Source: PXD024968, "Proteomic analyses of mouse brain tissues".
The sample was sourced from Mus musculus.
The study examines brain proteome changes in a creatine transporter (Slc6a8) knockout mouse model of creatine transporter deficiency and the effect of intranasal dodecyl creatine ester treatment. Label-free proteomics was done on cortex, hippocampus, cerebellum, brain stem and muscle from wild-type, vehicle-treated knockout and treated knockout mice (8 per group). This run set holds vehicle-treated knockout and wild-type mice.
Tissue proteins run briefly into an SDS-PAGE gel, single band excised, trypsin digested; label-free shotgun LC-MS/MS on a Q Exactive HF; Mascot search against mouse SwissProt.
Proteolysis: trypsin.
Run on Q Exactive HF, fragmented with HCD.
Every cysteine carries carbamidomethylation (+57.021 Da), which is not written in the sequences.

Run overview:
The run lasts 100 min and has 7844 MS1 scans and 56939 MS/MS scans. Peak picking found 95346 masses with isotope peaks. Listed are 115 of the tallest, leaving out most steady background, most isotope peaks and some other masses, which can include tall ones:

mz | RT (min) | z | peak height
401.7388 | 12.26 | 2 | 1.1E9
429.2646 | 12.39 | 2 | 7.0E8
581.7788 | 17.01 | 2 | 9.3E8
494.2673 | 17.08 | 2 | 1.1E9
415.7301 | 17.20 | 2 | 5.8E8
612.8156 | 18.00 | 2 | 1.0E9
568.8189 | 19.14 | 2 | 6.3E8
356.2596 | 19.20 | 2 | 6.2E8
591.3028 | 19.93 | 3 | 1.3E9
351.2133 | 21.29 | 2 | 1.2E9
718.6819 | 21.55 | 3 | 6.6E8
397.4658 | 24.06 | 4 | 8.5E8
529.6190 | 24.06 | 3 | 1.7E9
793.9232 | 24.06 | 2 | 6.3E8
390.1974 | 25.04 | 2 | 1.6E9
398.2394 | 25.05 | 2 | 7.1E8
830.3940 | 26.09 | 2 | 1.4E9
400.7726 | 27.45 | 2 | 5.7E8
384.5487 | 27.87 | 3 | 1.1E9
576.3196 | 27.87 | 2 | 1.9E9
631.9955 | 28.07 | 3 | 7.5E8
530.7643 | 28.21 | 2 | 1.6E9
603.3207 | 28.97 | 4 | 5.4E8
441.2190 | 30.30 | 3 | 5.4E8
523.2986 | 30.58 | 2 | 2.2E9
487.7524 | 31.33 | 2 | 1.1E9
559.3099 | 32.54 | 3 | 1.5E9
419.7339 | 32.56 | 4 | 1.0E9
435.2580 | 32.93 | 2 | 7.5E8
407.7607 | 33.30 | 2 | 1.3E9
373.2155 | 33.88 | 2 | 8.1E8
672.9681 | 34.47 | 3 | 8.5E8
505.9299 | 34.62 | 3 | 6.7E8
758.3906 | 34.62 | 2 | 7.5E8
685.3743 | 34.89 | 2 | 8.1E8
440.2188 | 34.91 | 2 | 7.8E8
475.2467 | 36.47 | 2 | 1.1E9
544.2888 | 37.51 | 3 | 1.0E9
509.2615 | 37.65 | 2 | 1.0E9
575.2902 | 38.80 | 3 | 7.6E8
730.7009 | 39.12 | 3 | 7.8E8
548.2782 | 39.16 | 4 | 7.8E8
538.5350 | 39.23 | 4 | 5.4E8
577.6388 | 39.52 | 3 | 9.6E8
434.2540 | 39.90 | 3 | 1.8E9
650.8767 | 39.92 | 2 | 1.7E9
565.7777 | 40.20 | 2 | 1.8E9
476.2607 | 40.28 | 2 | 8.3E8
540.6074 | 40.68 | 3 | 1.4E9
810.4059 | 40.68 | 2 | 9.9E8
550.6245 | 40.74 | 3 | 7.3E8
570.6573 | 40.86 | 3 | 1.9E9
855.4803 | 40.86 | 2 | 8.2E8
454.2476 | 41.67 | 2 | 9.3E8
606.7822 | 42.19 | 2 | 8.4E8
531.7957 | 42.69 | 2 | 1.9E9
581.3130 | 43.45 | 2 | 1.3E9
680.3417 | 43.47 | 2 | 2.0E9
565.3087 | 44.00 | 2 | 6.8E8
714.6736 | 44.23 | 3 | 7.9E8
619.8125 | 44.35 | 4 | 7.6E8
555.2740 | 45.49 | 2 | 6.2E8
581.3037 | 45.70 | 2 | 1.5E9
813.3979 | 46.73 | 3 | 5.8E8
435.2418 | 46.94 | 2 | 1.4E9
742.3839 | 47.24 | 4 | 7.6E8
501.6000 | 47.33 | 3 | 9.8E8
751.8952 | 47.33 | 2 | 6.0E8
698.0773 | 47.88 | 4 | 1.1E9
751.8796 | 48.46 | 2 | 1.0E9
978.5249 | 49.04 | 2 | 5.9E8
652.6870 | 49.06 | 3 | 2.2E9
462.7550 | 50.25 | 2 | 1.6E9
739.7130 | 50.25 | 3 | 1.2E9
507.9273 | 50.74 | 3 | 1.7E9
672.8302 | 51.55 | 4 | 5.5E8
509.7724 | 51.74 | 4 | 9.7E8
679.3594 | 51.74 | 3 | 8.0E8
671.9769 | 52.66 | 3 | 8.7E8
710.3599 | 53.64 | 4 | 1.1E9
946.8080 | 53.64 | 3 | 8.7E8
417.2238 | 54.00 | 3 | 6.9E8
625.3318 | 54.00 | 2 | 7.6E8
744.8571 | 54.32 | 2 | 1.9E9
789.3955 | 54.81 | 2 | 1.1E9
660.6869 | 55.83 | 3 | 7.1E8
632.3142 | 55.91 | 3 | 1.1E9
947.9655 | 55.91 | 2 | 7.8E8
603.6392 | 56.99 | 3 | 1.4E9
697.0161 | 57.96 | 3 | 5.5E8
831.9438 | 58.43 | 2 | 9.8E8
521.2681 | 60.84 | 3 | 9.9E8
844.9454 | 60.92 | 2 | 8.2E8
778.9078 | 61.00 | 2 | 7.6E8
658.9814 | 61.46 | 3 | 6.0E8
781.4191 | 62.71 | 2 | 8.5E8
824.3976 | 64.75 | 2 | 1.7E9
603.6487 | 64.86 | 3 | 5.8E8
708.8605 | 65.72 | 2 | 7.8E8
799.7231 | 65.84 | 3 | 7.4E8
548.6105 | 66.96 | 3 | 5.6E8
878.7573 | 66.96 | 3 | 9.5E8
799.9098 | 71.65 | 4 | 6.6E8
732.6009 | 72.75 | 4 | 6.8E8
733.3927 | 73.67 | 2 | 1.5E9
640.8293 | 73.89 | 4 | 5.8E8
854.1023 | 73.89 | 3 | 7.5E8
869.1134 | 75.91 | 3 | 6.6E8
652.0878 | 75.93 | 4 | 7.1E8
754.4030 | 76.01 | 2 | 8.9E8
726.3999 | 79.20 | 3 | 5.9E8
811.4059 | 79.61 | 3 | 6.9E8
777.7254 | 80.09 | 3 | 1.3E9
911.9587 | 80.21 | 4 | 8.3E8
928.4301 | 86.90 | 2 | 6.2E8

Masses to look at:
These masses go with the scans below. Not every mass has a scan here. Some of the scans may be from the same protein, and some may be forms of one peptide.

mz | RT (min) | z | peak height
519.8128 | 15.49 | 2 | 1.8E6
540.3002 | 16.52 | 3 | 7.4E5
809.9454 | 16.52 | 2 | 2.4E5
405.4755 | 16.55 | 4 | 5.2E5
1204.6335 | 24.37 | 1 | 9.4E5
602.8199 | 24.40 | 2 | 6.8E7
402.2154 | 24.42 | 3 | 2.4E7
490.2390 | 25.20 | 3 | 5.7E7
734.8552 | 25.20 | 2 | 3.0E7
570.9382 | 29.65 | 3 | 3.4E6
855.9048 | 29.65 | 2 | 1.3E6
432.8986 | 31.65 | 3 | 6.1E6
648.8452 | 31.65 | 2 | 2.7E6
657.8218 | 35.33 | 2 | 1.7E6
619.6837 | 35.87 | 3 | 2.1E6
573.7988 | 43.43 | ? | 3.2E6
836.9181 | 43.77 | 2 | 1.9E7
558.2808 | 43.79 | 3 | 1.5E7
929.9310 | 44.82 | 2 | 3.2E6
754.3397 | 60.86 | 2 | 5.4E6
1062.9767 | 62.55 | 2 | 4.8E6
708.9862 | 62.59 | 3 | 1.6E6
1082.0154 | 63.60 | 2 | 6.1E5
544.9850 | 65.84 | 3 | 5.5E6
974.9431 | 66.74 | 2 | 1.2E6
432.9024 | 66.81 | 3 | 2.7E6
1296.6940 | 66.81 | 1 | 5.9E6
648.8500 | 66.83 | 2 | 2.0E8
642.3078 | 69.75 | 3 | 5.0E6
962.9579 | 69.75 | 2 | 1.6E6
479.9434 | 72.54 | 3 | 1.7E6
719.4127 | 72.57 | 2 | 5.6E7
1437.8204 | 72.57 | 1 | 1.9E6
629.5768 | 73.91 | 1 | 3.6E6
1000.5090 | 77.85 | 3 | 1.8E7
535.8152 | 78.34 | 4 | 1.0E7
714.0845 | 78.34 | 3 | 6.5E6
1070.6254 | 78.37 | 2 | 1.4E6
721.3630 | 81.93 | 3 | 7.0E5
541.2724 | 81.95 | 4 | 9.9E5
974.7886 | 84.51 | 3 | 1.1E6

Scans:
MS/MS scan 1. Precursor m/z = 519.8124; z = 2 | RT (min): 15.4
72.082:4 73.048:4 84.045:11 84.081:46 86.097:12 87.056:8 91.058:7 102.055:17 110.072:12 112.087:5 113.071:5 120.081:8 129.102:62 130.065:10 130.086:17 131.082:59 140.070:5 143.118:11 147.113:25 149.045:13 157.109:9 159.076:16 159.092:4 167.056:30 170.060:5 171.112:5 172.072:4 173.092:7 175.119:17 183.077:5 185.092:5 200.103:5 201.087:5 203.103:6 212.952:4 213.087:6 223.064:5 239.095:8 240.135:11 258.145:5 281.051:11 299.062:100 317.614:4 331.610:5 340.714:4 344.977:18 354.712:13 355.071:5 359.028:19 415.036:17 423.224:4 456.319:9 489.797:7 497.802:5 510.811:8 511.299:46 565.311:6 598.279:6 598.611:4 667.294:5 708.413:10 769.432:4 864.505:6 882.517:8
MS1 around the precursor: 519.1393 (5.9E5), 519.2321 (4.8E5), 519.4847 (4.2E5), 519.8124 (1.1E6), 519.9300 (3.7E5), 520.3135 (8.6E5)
Fragment assignments: imm. V 72.082; imm. L/I 86.097; imm. H 110.072; imm. R-NH3 112.087; y1-H2O 157.109; y1 175.119; b6 2+ 354.712; p-H2O 2+ 510.811; p-NH3 2+ 511.299; b6 708.413; y7 769.432; b8 864.505; y8 882.517
Match: RITISHVGR 99%

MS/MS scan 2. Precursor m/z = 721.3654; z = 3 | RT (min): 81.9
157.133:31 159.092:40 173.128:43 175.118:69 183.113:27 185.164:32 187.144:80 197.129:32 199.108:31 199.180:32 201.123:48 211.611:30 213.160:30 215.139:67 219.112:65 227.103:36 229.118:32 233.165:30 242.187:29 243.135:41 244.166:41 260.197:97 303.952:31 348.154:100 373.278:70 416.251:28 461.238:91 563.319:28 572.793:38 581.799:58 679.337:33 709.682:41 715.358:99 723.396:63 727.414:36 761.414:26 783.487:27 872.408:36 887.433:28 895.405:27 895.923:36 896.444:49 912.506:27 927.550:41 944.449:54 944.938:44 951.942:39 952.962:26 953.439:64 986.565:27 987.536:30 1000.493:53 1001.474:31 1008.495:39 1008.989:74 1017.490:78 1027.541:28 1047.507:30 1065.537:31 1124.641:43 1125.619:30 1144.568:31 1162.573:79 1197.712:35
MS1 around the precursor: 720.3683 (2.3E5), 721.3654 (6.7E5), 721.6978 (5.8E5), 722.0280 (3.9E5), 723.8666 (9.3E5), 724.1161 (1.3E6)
Fragment assignments: imm. W 159.092; y3 2+ 187.144; int(DL-CO) 201.123; int(EL-CO) 215.139; int(DL) 229.118; y2-H2O 242.187; int(EL) 243.135; y2 260.197; y3 373.278; y9-H2O 2+ 572.793; y9 2+ 581.799; p-H2O 3+ 715.358; y12 2+ 723.396; y6-H2O 783.487; y15-NH3 2+ 887.433; b15 2+ 895.405; y15 2+ 895.923; y16-H2O 2+ 944.449; y16-NH3 2+ 944.938; b16 2+ 951.942; y16 2+ 953.439; b9 1000.493; b17 2+ 1008.495; y17-NH3 2+ 1008.989; y17 2+ 1017.490; y8 1065.537; y9-H2O 1144.568; y9 1162.573
Match: KKDDDDLGIPPEIWELLK with a potassium ion in place of a proton (+37.956 Da) (unlocalised) 90%

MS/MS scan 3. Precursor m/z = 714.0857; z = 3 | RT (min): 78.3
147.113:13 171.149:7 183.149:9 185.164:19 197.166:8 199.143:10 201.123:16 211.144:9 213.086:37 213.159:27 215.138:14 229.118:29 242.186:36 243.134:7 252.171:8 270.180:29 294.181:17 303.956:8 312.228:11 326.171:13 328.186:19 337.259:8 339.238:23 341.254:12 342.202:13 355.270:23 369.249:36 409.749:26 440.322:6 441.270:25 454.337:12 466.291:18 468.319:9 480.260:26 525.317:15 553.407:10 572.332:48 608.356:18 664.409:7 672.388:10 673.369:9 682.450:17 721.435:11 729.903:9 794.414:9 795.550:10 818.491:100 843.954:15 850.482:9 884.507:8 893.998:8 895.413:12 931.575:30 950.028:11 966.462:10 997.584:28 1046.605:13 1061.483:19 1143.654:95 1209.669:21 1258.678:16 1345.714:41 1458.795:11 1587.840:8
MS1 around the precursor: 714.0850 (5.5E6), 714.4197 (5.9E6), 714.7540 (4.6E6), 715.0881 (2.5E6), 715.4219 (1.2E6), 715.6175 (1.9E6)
Fragment assignments: y1 147.113; int(VV-CO) 171.149; int(LP-CO) 183.149; int(LV-CO) 185.164; int(VV) 199.143; int(IS) 201.123; int(LP) 211.144; int(DP) 213.086; int(LV) 213.159; int(EI-CO) 215.138; int(VE) 229.118; b2 242.186; int(EI) 243.134; y2 294.181; int(LVV) 312.228; int(PDL) 326.171; int(VVE) 328.186; b3-H2O 337.259; int(PLK) 339.238; int(KLV) 341.254; int(VEI) 342.202; b3 355.270; y6 2+ 409.749; int(KLVV) 440.322; int(LVVE) 441.270; b4 454.337; y7 2+ 466.291; y3 480.260; int(PLKW) 525.317; b5 553.407; y9 2+ 572.332; y4 608.356; int(PLKWF) 672.388; b6 682.450; y5 721.435; y12 2+ 729.903; y6 818.491; y14 2+ 843.954; y7 931.575; y16 2+ 950.028; b9 997.584; y8 1046.605; y9 1143.654; b11 1209.669; y10 1258.678; y11 1345.714; y12 1458.795; y13 1587.840
Match: IKLVVEISDPDLPLKWFK 99%

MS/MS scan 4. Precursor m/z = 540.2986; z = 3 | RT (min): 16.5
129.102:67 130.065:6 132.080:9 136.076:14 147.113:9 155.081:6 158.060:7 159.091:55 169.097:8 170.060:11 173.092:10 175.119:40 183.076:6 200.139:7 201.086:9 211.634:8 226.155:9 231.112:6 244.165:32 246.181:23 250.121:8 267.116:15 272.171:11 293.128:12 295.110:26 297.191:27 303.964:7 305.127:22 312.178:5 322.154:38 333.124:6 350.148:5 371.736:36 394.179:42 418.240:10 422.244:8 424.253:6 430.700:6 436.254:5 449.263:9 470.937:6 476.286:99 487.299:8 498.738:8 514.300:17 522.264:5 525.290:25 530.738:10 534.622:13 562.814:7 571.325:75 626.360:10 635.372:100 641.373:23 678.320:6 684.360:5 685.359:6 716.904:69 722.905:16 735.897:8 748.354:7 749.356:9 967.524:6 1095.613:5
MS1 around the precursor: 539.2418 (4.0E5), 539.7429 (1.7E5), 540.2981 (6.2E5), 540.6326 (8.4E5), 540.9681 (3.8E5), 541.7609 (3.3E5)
Fragment assignments: imm. Y 136.076; imm. W 159.091; y1 175.119; b3-NH3 2+ 231.112; a2 322.154; b2 350.148; y6 2+ 371.736; b7-NH3 2+ 430.700; y7 2+ 436.254; y4 487.299; y9 2+ 514.300; p-NH3 3+ 534.622; y10-NH3 2+ 562.814; y10 2+ 571.325; y11 2+ 635.372; y12 2+ 716.904
Match: WYKNGVEVRPSKR 99%

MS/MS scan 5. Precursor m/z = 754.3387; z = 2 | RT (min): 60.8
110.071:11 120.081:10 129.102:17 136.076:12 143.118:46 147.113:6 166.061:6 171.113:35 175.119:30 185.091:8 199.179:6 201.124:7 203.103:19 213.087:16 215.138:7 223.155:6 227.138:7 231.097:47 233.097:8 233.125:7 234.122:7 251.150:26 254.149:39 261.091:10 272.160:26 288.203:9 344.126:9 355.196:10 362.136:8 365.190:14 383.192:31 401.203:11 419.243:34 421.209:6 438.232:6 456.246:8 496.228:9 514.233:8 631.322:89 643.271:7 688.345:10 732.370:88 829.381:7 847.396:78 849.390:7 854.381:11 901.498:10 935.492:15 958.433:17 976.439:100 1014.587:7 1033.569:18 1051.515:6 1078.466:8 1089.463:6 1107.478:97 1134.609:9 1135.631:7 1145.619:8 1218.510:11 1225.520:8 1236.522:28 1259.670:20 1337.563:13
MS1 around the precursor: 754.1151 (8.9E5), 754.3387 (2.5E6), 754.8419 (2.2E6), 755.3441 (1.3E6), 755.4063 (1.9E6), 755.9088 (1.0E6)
Fragment assignments: a2 143.118; b2 171.113; y1 175.119; int(PD-CO) 185.091; int(TE-CO) 203.103; int(PD) 213.087; int(LT) 215.138; int(TE) 231.097; int(EM-CO) 233.097; b3-H2O 254.149; int(EM) 261.091; b3 272.160; y2 288.203; int(PDM) 344.126; int(TEM) 362.136; b4-H2O 383.192; b4 401.203; y3 419.243; b5-H2O 514.233; y5 631.322; b6-H2O 643.271; y6 732.370; y7-H2O 829.381; y7 847.396; y8-H2O 958.433; y8 976.439; y9-H2O 1089.463; y9 1107.478; y10-H2O 1218.510; y10 1236.522; y11 1337.563
Match: GLTEMEDTPDMLR 99%

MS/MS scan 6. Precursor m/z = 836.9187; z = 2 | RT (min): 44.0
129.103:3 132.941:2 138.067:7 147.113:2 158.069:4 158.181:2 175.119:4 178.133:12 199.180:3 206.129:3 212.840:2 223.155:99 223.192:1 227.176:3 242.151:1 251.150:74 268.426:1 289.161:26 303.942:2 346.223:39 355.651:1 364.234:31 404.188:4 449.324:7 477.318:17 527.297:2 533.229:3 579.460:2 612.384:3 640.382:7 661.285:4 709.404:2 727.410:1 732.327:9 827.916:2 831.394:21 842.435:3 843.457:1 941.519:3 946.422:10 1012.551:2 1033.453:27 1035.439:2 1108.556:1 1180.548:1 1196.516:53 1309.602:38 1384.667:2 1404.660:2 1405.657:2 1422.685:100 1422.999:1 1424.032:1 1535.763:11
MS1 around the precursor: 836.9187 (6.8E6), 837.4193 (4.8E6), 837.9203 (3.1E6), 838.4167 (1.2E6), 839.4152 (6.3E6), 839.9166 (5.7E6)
Fragment assignments: y1 175.119; int(IL-CO) 199.180; a2 223.155; int(IL) 227.176; b2 251.150; y3 289.161; b3-H2O 346.223; b3 364.234; y4 404.188; a4 449.324; b4 477.318; y5 533.229; a5 612.384; b5 640.382; y6 661.285; b6-H2O 709.404; b6 727.410; y7 732.327; p-H2O 2+ 827.916; y8 831.394; b7 842.435; y9 946.422; b9 1012.551; y10 1033.453; y11 1196.516; y12 1309.602; b12 1384.667; y13-NH3 1405.657; y13 1422.685; y14 1535.763
Match: HILIYSDVAQEDGGR 99%

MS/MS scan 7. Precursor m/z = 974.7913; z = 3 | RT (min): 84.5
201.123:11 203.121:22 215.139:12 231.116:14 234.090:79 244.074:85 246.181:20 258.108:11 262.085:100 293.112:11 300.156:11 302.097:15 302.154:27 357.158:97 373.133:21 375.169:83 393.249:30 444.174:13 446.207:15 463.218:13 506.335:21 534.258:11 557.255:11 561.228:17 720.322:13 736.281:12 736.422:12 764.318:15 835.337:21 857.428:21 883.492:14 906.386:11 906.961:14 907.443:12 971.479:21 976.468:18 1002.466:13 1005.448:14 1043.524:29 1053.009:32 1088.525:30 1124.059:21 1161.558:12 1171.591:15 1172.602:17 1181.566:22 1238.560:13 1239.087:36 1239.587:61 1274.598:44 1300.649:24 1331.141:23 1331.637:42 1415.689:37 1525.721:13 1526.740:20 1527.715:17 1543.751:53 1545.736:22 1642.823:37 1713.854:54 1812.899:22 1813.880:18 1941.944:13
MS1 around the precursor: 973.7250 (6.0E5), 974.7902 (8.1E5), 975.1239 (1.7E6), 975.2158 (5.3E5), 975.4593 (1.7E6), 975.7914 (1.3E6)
Fragment assignments: int(TL) 215.139; a2 234.090; b2-H2O 244.074; y2 246.181; int(DAA) 258.108; b2 262.085; int(YE) 293.112; int(LAD) 300.156; int(ADD) 302.097; b3-H2O 357.158; int(QDE) 373.133; b3 375.169; y3 393.249; b4 446.207; int(AYEV) 463.218; y4 506.335; b5 561.228; y6 736.422; y14 2+ 857.428; y7 883.492; y15 2+ 906.961; y16 2+ 971.479; y8 1043.524; y17 2+ 1053.009; y18 2+ 1088.525; y19 2+ 1124.059; y20 2+ 1181.566; y21 2+ 1239.087; y21 2+ 13C 1239.587; y22 2+ 1274.598; y10 1300.649; y23 2+ 1331.141; y23 2+ 13C 1331.637; y11 1415.689; y12-H2O 1525.721; y12-NH3 1526.740; y12 1543.751; y13 1642.823; y14 1713.854; y15 1812.899; y16 1941.944
Match: CTLADDAAYEVAVQDEKCFTELFVK 99%

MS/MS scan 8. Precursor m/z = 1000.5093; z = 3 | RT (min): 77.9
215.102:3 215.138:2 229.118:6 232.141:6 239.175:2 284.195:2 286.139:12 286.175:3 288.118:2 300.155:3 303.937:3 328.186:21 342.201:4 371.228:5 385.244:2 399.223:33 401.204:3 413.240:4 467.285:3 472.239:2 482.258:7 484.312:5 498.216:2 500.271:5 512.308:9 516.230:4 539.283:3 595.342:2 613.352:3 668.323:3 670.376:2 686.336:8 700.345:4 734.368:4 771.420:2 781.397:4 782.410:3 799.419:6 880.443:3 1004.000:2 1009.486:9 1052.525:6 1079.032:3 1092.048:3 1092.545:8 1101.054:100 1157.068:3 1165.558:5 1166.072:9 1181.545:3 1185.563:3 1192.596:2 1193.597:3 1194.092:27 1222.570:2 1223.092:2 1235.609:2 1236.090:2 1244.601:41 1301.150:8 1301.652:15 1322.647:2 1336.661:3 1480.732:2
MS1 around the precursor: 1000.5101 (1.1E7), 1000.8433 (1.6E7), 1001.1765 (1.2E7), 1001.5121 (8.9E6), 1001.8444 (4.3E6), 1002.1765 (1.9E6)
Fragment assignments: int(DV) 215.102; int(IT) 215.138; b2 229.118; y2 232.141; int(VAI) 284.195; int(DVA) 286.139; int(AIT) 286.175; int(TGE) 288.118; b3 328.186; a4 371.228; int(VAIT) 385.244; b4 399.223; int(ITGE) 401.204; a5 484.312; b5 512.308; b6-H2O 595.342; b6 613.352; b7 670.376; a8 771.420; b8 799.419; y8 880.443; y18 2+ 1004.000; y9 1009.486; y19 2+ 1052.525; y20-H2O 2+ 1092.048; y20-NH3 2+ 1092.545; y20 2+ 1101.054; y21-NH3 2+ 1157.068; y21 2+ 1165.558; y11 1181.545; y22-NH3 2+ 1185.563; y22 2+ 1194.092; y23-H2O 2+ 1235.609; y23-NH3 2+ 1236.090; y23 2+ 1244.601; y24 2+ 1301.150; y24 2+ 13C 1301.652; y25 2+ 1336.661
Match: LDVAITGEPPPTATWLRGDEVFTATEGR 99%

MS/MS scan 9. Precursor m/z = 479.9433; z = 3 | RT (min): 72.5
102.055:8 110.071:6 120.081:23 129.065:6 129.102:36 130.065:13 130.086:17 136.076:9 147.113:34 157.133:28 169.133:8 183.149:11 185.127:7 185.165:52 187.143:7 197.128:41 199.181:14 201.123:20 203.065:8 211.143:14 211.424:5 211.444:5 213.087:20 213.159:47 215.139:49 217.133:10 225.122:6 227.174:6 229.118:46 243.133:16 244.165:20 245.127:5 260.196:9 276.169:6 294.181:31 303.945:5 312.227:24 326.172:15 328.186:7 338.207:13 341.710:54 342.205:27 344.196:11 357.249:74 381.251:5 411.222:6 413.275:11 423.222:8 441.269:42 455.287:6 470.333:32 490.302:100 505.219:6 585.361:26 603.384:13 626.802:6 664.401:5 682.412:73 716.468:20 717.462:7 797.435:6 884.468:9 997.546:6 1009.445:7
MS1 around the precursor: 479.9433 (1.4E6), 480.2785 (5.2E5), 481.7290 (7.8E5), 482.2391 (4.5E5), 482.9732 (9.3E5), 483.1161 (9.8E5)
Fragment assignments: imm. E 102.055; y1-H2O 129.102; y1-NH3 130.086; y1 147.113; int(LP-CO) 183.149; a2 185.165; int(IS) 201.123; int(SD) 203.065; int(LP) 211.143; int(DP) 213.087; b2 213.159; int(EI-CO) 215.139; int(EI-H2O) 225.122; int(VE) 229.118; int(EI) 243.133; y2 260.196; b3 312.227; int(PDL) 326.172; int(VVE) 328.186; y6 2+ 341.710; y3 357.249; a4 413.275; int(PDLP) 423.222; b4 441.269; y4 470.333; y5 585.361; y6-H2O 664.401; y6 682.412; y7 797.435; y8 884.468; y9 997.546
Match: LVVEISDPDLPLK 99%

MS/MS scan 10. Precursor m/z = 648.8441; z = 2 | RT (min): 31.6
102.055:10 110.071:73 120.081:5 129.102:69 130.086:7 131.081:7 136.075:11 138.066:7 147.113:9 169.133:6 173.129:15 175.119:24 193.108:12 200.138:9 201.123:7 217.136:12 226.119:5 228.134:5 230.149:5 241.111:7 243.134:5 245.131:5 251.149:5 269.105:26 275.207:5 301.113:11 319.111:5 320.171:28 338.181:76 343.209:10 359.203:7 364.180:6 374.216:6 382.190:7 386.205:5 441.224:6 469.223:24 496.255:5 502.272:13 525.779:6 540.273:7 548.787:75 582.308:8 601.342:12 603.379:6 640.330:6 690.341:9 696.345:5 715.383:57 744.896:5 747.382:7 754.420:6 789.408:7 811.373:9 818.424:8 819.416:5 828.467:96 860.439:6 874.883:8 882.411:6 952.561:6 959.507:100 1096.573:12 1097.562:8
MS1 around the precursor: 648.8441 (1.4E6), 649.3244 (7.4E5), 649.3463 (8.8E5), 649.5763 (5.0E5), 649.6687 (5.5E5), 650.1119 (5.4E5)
Fragment assignments: imm. H 110.071; a2 173.129; y1 175.119; int(IN-CO) 200.138; b2 201.123; int(MI-CO) 217.136; int(IN) 228.134; int(HM-CO) 241.111; int(MI) 245.131; int(LH) 251.149; int(HM) 269.105; b3-H2O 320.171; b3 338.181; y3 374.216; int(LHM) 382.190; a4 441.224; b4 469.223; y4 502.272; y9-NH3 2+ 540.273; y9 2+ 548.787; b5 582.308; y5 601.342; p-NH3 2+ 640.330; b6 696.345; y6 715.383; y7 828.467; y8 959.507; y9 1096.573
Match: SLHMINVQAQR 99%

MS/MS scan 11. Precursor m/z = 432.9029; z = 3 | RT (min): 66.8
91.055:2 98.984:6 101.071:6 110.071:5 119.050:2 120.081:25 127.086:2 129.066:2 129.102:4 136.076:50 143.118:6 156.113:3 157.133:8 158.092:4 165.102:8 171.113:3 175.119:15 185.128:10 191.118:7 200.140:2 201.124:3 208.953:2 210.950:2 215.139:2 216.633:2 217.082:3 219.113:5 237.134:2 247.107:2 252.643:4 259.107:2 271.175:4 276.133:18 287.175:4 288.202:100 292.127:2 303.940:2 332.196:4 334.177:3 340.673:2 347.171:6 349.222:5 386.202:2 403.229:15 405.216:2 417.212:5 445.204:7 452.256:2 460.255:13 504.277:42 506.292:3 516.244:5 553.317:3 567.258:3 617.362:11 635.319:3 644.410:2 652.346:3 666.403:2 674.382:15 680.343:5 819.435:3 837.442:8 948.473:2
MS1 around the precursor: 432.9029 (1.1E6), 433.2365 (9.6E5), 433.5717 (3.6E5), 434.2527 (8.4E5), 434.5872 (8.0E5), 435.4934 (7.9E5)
Fragment assignments: imm. Q 101.071; imm. F 120.081; imm. Y 136.076; int(GI-CO) 143.118; a2 157.133; y1-NH3 158.092; int(GI) 171.113; y1 175.119; b2 185.128; int(AF-CO) 191.118; int(IT) 215.139; int(TD) 217.082; int(AF) 219.113; y4 2+ 252.643; y2-NH3 271.175; int(FQ) 276.133; y2 288.202; int(QY) 292.127; b3 332.196; int(YGI) 334.177; int(AFQ) 347.171; y3-NH3 386.202; y3 403.229; b4 460.255; y4 504.277; y5 617.362; a6 652.346; y6 674.382; b6 680.343; y7-H2O 819.435; y7 837.442; y8-NH3 948.473
Match: IAFQYGITDLR 99%

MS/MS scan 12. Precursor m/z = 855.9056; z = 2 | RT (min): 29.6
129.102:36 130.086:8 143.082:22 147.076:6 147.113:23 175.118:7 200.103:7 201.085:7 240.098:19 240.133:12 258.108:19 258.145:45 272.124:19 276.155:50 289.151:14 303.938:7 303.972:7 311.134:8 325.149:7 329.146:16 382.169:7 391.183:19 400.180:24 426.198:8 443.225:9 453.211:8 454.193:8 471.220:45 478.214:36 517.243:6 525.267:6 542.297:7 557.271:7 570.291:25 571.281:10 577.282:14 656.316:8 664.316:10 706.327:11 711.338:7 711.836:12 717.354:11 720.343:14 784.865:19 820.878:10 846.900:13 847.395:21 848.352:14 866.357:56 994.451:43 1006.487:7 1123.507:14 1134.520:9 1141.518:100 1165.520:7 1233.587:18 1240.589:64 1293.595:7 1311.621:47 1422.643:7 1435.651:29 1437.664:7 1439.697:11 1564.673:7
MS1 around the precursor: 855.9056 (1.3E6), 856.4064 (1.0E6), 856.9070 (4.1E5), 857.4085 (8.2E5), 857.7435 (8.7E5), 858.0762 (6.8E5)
Fragment assignments: y1-H2O 129.102; y1-NH3 130.086; b2 143.082; y1 147.113; int(QA) 200.103; int(AE) 201.085; int(EQ-H2O) 240.098; int(EQ) 258.108; y2-H2O 258.145; b3 272.124; y2 276.155; int(AEQ-H2O) 311.134; int(AEQ) 329.146; b4-H2O 382.169; y3 391.183; b4 400.180; a5 443.225; b5-H2O 453.211; b5-NH3 454.193; b5 471.220; y4 478.214; int(KCEV) 517.243; a6 542.297; b6 570.291; y5 577.282; y11 2+ 656.316; y6 706.327; y12-H2O 2+ 711.338; y12-NH3 2+ 711.836; b7 717.354; y12 2+ 720.343; y13 2+ 784.865; p-H2O 2+ 846.900; p-NH3 2+ 847.395; y7-H2O 848.352; y7 866.357; y8 994.451; y9-H2O 1123.507; b10 1134.520; y9 1141.518; b11 1233.587; y10 1240.589; y11-H2O 1293.595; y11 1311.621; y12-NH3 1422.643; b13 1435.651; y12 1439.697; b14 1564.673
Match: AAEQAVFKCEVSDEK 99%

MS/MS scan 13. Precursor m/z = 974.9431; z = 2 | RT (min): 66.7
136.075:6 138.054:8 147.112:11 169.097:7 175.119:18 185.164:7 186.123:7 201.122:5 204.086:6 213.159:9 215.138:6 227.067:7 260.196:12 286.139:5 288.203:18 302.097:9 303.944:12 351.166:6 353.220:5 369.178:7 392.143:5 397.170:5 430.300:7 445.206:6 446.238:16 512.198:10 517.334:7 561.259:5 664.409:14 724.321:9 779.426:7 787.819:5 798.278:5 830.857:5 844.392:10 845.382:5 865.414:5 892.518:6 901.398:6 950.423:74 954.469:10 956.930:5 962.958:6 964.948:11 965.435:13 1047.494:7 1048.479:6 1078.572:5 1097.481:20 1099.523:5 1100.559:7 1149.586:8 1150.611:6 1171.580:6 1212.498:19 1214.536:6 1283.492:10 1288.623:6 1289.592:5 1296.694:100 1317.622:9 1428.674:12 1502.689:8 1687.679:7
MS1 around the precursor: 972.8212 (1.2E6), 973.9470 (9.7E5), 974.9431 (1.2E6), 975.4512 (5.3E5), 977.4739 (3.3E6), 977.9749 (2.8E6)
Fragment assignments: y1 147.112; y2 260.196; y4 430.300; b5 445.206; y5 517.334; y6 664.409; y7 779.426; y16 2+ 845.382; y8 892.518; y12 1288.623
Match: SGDGKSEDAGELDFSGLLK + an aluminium ion in place of three protons (+23.958 Da) (site open) 40%

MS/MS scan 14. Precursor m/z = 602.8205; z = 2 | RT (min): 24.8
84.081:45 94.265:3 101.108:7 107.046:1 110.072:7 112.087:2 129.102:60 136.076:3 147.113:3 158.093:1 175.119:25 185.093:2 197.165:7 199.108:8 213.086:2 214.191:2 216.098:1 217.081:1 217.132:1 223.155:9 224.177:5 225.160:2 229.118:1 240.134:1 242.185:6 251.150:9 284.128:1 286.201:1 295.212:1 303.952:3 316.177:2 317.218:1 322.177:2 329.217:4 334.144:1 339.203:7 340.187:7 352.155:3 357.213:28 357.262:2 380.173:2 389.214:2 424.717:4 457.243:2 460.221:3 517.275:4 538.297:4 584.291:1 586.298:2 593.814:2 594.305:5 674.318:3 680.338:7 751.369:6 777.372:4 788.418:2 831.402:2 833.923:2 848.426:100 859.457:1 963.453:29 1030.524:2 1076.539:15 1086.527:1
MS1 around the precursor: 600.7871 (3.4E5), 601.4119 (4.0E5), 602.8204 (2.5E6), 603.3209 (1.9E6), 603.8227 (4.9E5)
Fragment assignments: imm. K-NH3 84.081; a1 101.108; imm. R-NH3 112.087; imm. Y 136.076; y1-NH3 158.093; y1 175.119; int(DP-CO) 185.093; int(DP) 213.086; a2 214.191; b2-H2O 224.177; b2-NH3 225.160; int(LD) 229.118; b2 242.185; a3 329.217; b3-H2O 339.203; b3-NH3 340.187; b3 357.213; y3 389.214; y7 2+ 424.717; int(PAYQ) 460.221; y4 517.275; p-H2O 2+ 593.814; p-NH3 2+ 594.305; int(PAYQVD) 674.318; y5 680.338; y6 751.369; y7-NH3 831.402; y7 848.426; y8 963.453; b9 1030.524; y9 1076.539
Match: KLDPAYQVDR 99%

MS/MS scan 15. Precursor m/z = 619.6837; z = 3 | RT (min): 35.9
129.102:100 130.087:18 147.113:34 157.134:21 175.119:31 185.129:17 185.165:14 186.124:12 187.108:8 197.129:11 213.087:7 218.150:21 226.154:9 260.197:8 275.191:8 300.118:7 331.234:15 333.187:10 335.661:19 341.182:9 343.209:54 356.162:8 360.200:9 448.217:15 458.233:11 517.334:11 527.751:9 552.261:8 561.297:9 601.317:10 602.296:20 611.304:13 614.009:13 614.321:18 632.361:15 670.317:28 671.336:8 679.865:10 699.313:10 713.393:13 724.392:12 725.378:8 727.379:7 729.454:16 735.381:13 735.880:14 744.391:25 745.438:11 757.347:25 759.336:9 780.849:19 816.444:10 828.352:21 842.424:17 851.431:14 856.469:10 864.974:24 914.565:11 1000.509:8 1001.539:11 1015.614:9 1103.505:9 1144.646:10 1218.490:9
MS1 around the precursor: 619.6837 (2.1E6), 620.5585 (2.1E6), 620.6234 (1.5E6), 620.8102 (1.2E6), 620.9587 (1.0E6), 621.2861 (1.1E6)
Fragment assignments: y1-H2O 129.102; y1-NH3 130.087; y1 147.113; y2 218.150; b2 226.154; int(PDS) 300.118; y3 331.234; b3 341.182; p-NH3 3+ 614.009; b6 614.321; y7 729.454; y16 2+ 816.444; b8 842.424; y17-NH3 2+ 856.469; y17 2+ 864.974; y9 914.565; y10 1015.614; y11 1144.646
Match: KPDSVSVETGKDAVILAK 99%

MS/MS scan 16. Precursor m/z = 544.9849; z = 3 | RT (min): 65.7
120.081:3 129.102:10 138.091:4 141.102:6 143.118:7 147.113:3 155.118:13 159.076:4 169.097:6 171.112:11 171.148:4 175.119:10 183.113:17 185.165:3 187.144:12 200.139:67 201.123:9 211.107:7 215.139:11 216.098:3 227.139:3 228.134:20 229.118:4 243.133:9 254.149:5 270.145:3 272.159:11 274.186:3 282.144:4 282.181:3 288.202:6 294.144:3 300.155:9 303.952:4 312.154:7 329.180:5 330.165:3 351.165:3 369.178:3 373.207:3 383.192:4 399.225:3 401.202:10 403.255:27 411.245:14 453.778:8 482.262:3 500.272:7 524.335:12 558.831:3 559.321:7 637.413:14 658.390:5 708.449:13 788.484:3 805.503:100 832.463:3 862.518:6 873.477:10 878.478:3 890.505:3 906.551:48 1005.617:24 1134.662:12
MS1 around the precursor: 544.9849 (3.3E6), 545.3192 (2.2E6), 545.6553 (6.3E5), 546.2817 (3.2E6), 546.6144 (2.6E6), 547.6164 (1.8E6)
Fragment assignments: int(PA-CO) 141.102; int(GL-CO) 143.118; int(TG) 159.076; int(PA) 169.097; int(GL) 171.112; y1 175.119; int(VT-H2O) 183.113; int(LT-CO) 187.144; a2 200.139; int(VT) 201.123; b2-NH3 211.107; int(LT) 215.139; b2 228.134; int(EV) 229.118; int(LE) 243.133; int(LTG-H2O) 254.149; int(TPA) 270.145; int(LTG) 272.159; y2 274.186; int(GLE-H2O) 282.144; int(PAL) 282.181; int(GLE) 300.155; b3-NH3 312.154; b3 329.180; int(EVT) 330.165; b4-NH3 369.178; int(GLEV) 399.225; int(TGLE) 401.202; y7 2+ 403.255; y3 411.245; y8 2+ 453.778; b5-NH3 482.262; y10-H2O 2+ 558.831; y10-NH3 2+ 559.321; y5 637.413; y6 708.449; y7 805.503; y8 906.551; y9 1005.617; y10 1134.662
Match: NLTGLEVTPALLHVR 99%

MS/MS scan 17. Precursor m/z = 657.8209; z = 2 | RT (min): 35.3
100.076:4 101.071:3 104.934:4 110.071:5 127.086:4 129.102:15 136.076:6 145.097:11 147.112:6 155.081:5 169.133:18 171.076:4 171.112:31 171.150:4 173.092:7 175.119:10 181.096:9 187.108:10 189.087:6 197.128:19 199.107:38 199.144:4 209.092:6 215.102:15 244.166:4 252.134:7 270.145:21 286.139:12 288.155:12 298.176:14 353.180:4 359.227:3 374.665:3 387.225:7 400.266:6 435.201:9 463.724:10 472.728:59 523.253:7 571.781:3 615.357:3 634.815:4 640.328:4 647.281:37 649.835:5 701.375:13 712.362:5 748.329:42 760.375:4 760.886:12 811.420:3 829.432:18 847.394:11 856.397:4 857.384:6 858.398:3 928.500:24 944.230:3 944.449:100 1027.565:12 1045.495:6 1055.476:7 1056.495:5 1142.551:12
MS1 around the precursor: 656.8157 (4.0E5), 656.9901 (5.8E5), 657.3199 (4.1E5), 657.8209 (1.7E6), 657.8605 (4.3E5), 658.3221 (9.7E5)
Fragment assignments: a2 145.097; b2-H2O 155.081; int(PV-CO) 169.133; int(TP-CO) 171.112; b2 173.092; y1 175.119; int(TP-H2O) 181.096; int(PV) 197.128; int(TP) 199.107; b3-H2O 252.134; b3 270.145; int(TPV) 298.176; b4-H2O 353.180; y6 2+ 374.665; y3 435.201; y8-H2O 2+ 463.724; y8 2+ 472.728; y9 2+ 523.253; y10 2+ 571.781; y5 647.281; y6 748.329; y7 847.394; y8 944.449; y9 1045.495; y10 1142.551
Match: ATPTPVTPDMER 99%
Apparently also in the isolation window: TSVVVQWDRPK/2 at m/z 657.86, with y1 147.112; b2 189.087; y2 244.166; b3 288.155; b4 387.225; y3 400.266; y5 701.375; y6 829.432; y7 928.500; y8 1027.565

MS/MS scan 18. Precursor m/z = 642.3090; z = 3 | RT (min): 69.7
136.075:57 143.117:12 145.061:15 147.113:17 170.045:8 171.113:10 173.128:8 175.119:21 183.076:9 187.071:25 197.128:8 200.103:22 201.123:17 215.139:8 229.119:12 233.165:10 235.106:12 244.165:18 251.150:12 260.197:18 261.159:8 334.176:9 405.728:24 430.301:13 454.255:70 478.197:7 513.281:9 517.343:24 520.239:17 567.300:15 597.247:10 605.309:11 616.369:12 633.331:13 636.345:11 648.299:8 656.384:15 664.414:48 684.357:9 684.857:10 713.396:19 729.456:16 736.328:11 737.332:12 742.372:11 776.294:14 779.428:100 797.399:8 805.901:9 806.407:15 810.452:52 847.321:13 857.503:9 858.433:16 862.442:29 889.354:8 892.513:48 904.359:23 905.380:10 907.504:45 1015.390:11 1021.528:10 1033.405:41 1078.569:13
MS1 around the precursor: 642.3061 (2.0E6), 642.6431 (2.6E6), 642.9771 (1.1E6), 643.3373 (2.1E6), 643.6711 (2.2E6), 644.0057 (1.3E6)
Fragment assignments: b2 145.061; y1 147.113; y2 260.197; y4 430.301; y7 779.428; y8 892.513; b10 904.359; b11-H2O 1015.390; b11 1033.405; y10 1078.569
Match: SGDGKSEDAGELDFSGLLK 99%

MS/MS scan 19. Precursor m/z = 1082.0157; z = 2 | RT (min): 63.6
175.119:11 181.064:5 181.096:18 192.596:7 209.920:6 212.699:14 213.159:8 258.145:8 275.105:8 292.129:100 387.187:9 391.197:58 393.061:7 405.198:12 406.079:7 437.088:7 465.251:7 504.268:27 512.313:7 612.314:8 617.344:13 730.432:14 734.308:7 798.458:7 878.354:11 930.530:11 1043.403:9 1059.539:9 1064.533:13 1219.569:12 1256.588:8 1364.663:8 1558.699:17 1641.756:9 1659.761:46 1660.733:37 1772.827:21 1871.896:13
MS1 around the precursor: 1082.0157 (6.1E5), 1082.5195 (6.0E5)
Fragment assignments: int(VI) 213.159; y2-H2O 258.145; b2-NH3 275.105; b2 292.129; y3-H2O 387.187; b3 391.197; y3 405.198; y4 504.268; y5 617.344; y6 730.432; y9 1059.539; y10 1219.569; y14 1558.699; b15-H2O 1641.756; b15 1659.761; y16 1772.827; y17 1871.896
Match: YQVITN[Ammonia-loss]GGQCEAELIVEEK 55%; else YQVITNGGQ[Ammonia-loss]CEAELIVEEK 15%

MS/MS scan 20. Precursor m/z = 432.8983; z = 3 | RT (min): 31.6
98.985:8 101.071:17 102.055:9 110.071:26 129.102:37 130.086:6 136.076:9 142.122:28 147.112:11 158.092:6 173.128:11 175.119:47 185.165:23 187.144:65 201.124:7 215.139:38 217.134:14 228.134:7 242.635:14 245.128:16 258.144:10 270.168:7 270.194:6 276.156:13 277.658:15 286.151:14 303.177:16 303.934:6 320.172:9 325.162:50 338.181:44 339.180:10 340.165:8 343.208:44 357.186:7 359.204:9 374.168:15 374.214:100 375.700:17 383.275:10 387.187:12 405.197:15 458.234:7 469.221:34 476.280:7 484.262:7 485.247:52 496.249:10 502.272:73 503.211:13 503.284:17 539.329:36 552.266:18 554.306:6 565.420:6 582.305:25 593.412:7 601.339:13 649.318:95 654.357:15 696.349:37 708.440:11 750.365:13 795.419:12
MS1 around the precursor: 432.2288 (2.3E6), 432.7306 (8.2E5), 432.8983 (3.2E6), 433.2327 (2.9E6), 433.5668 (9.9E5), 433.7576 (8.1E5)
Same neutral mass as scan 10, at another charge and at about the same time. Shared peaks include scan 10's b3, b4, b5, b6, y1, y3, y4 and y5.
Fragment assignments: imm. Q 101.071; imm. H 110.071; y1-NH3 158.092; a2 173.128; y1 175.119; b2 201.124; y2-NH3 286.151; y2 303.177; b3-H2O 320.172; b3 338.181; b6-NH3 2+ 340.165; y3-NH3 357.186; y3 374.214; b4 469.221; y4-H2O 484.262; y4-NH3 485.247; y4 502.272; b5 582.305; y5 601.339; b6 696.349; b7 795.419
Match: SLHMINVQAQR 99%
Apparently also in the isolation window: ITPFEEK/2 at m/z 432.23, with y1 147.112; b2 215.139; y2 276.156; y3 405.197; y4 552.266; y5 649.318; y6 750.365

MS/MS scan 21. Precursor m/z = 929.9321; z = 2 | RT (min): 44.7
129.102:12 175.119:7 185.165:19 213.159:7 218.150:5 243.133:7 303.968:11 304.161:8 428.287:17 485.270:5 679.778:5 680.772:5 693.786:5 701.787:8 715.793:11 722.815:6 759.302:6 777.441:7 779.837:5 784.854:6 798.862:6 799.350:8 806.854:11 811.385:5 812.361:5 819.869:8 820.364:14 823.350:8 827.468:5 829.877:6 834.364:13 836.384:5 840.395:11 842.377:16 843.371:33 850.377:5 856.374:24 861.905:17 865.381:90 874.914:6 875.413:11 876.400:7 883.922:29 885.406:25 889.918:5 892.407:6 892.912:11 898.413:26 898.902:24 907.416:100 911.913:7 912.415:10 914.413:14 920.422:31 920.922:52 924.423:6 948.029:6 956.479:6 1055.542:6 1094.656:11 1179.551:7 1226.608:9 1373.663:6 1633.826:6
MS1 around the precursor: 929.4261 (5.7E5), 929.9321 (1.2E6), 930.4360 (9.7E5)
Fragment assignments: y1 175.119; b14-NH3 2+ 834.364; y6 840.395; p-H2O 2+ 920.922; y10 1226.608; y11 1373.663
Match: NQENFSSVLYKENMR 60%; else DEFSHQVQEWNRQR 10%

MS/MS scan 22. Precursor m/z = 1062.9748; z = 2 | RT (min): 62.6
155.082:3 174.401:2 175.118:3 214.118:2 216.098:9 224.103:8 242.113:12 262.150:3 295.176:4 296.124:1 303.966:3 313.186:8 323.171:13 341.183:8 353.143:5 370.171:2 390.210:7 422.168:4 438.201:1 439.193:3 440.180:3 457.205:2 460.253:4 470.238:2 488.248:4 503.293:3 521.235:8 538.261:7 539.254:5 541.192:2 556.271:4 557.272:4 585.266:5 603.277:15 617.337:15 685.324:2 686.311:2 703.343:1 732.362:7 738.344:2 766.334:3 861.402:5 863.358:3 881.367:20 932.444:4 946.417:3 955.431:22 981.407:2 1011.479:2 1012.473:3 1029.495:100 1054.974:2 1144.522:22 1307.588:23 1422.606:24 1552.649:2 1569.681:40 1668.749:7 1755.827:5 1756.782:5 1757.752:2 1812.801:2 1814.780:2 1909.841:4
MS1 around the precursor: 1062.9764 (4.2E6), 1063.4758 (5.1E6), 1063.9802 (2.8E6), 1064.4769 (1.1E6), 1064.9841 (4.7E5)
Fragment assignments: int(PG) 155.082; y1 175.118; b2 216.098; int(PGS-H2O) 224.103; int(PGS) 242.113; y2 262.150; b3-NH3 296.124; int(PGSV) 341.183; b4-NH3 353.143; b4 370.171; y3 390.210; b5-H2O 439.193; b5-NH3 440.180; b5 457.205; int(PGSVF) 488.248; y4 503.293; b6-H2O 538.261; int(FDYD) 541.192; b6 556.271; int(PGSVFD) 603.277; y5 617.337; b7-H2O 685.324; b7-NH3 686.311; b7 703.343; y6 732.362; y7 861.402; y8 932.444; y17-H2O 2+ 946.417; y17 2+ 955.431; y9-H2O 1011.479; y9 1029.495; y10 1144.522; y11 1307.588; y12 1422.606; y13-NH3 1552.649; y13 1569.681; y14 1668.749; y16 1812.801; y17 1909.841
Match: TNPGSVFDYDPAEDNIQSR 99%

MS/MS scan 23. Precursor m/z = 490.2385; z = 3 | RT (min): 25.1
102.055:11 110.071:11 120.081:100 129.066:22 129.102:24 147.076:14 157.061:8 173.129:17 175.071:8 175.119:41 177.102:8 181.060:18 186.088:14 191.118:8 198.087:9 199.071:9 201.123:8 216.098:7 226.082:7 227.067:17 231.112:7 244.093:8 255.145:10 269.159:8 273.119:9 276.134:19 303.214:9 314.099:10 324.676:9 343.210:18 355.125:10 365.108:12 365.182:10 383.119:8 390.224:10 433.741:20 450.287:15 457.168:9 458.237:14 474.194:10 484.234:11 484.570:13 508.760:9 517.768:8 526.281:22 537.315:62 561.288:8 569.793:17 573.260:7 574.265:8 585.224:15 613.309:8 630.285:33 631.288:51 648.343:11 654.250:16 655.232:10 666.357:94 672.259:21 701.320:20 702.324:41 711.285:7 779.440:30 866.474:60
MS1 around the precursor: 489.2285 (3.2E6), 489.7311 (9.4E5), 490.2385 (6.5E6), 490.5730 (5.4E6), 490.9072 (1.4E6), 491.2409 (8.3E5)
Fragment assignments: imm. E 102.055; imm. F 120.081; int(SS-CO) 147.076; int(SS-H2O) 157.061; int(SL-CO) 173.129; int(SS) 175.071; y1 175.119; int(GQ) 186.088; int(SL) 201.123; a2 216.098; b2-H2O 226.082; b2-NH3 227.067; b2 244.093; y4 2+ 269.159; int(SGQ) 273.119; y2 303.214; b3-NH3 314.099; y5-H2O 2+ 324.676; y6 2+ 390.224; y7 2+ 433.741; y3 450.287; b5-H2O 457.168; p-H2O 3+ 484.234; p-H2O 3+ 13C 484.570; y9-NH3 2+ 517.768; y9 2+ 526.281; y4 537.315; y10-NH3 2+ 561.288; y10 2+ 569.793; b6-H2O 585.224; y11 2+ 613.309; y5-H2O 648.343; y5 666.357; b7-H2O 672.259; y6 779.440; y7 866.474
Match: QDSSGQSLESFKR 99%

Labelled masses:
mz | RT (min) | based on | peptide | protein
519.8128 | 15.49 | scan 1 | RITISHVGR | Mybpc2
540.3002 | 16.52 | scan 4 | WYKNGVEVRPSKR | Mybpc2
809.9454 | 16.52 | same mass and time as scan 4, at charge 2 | WYKNGVEVRPSKR | Mybpc2
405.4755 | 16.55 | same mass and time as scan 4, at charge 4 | WYKNGVEVRPSKR | Mybpc2
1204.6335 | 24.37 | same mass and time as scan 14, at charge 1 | KLDPAYQVDR | Mybpc2
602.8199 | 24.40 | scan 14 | KLDPAYQVDR | Mybpc2
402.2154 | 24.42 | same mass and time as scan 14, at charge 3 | KLDPAYQVDR | Mybpc2
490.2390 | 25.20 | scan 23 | QDSSGQSLESFKR | Mybpc2
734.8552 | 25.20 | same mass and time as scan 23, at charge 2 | QDSSGQSLESFKR | Mybpc2
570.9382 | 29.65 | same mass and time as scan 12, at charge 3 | AAEQAVFKCEVSDEK | Mybpc2
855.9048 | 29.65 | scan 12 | AAEQAVFKCEVSDEK | Mybpc2
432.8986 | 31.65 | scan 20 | SLHMINVQAQR | Neb
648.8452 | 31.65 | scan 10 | SLHMINVQAQR | Neb
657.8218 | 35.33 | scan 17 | ATPTPVTPDMER | Neb
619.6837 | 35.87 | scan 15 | KPDSVSVETGKDAVILAK | Mybpc2
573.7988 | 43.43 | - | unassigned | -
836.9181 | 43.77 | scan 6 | HILIYSDVAQEDGGR | Mybpc2
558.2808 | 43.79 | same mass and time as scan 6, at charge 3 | HILIYSDVAQEDGGR | Mybpc2
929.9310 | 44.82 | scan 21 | NQENFSSVLYKENMR (uncertain) | Neb, if the peptide is right
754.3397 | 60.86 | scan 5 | GLTEMEDTPDMLR | Neb
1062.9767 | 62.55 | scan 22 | TNPGSVFDYDPAEDNIQSR | Neb
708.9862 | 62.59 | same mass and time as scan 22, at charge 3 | TNPGSVFDYDPAEDNIQSR | Neb
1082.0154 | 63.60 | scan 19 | YQVITN[Ammonia-loss]GGQCEAELIVEEK (uncertain) | Mybpc2, if the peptide is right
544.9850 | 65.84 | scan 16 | NLTGLEVTPALLHVR | Neb
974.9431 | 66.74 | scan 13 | SGDGKSEDAGELDFSGLLK with an aluminium ion in place of three protons (+23.958 Da) (unlocalised) (only a guess) | Mybpc2, if the peptide is right
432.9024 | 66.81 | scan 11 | IAFQYGITDLR | Mybpc2
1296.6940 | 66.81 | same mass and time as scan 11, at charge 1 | IAFQYGITDLR | Mybpc2
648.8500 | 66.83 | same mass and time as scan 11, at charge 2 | IAFQYGITDLR | Mybpc2
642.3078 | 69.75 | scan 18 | SGDGKSEDAGELDFSGLLK | Mybpc2
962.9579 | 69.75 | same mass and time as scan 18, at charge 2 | SGDGKSEDAGELDFSGLLK | Mybpc2
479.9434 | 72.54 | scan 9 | LVVEISDPDLPLK | Mybpc2
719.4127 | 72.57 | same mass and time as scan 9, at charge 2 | LVVEISDPDLPLK | Mybpc2
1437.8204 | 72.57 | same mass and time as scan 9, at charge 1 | LVVEISDPDLPLK | Mybpc2
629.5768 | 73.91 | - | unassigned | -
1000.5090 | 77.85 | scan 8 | LDVAITGEPPPTATWLRGDEVFTATEGR | Mybpc2
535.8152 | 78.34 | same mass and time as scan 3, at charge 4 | IKLVVEISDPDLPLKWFK | Mybpc2
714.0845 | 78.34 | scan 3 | IKLVVEISDPDLPLKWFK | Mybpc2
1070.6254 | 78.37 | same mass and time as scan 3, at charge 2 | IKLVVEISDPDLPLKWFK | Mybpc2
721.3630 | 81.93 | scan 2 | KKDDDDLGIPPEIWELLK with a potassium ion in place of a proton (+37.956 Da); the site is not settled | Mybpc2
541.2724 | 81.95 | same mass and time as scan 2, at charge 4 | KKDDDDLGIPPEIWELLK + a potassium ion in place of a proton (+37.956 Da) (site open) | Mybpc2
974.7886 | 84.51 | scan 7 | CTLADDAAYEVAVQDEKCFTELFVK | Mybpc2

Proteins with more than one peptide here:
- Scans 1, 2, 3, 4, 6, 7, 8, 9, 11, 12, 14, 15, 18 and 23: 14 peptides of Myosin-binding protein C, fast-type (Mybpc2, Q5XKE0). These scans cover residues 53-70, 154-185, 197-214, 224-234, 256-265, 269-286, 313-337, 399-413, 447-461, 466-486 and 559-586 of its 1136 residues. Scans 13 and 19 may belong here too.
- Scans 5, 10, 16, 17, 20 and 22: 5 peptides of Nebulin (Neb, A0A571BF58). These scans cover residues 6708-6722, 6745-6757, 7230-7241 and 7355-7384 of its 7523 residues. Scan 21 may belong here too.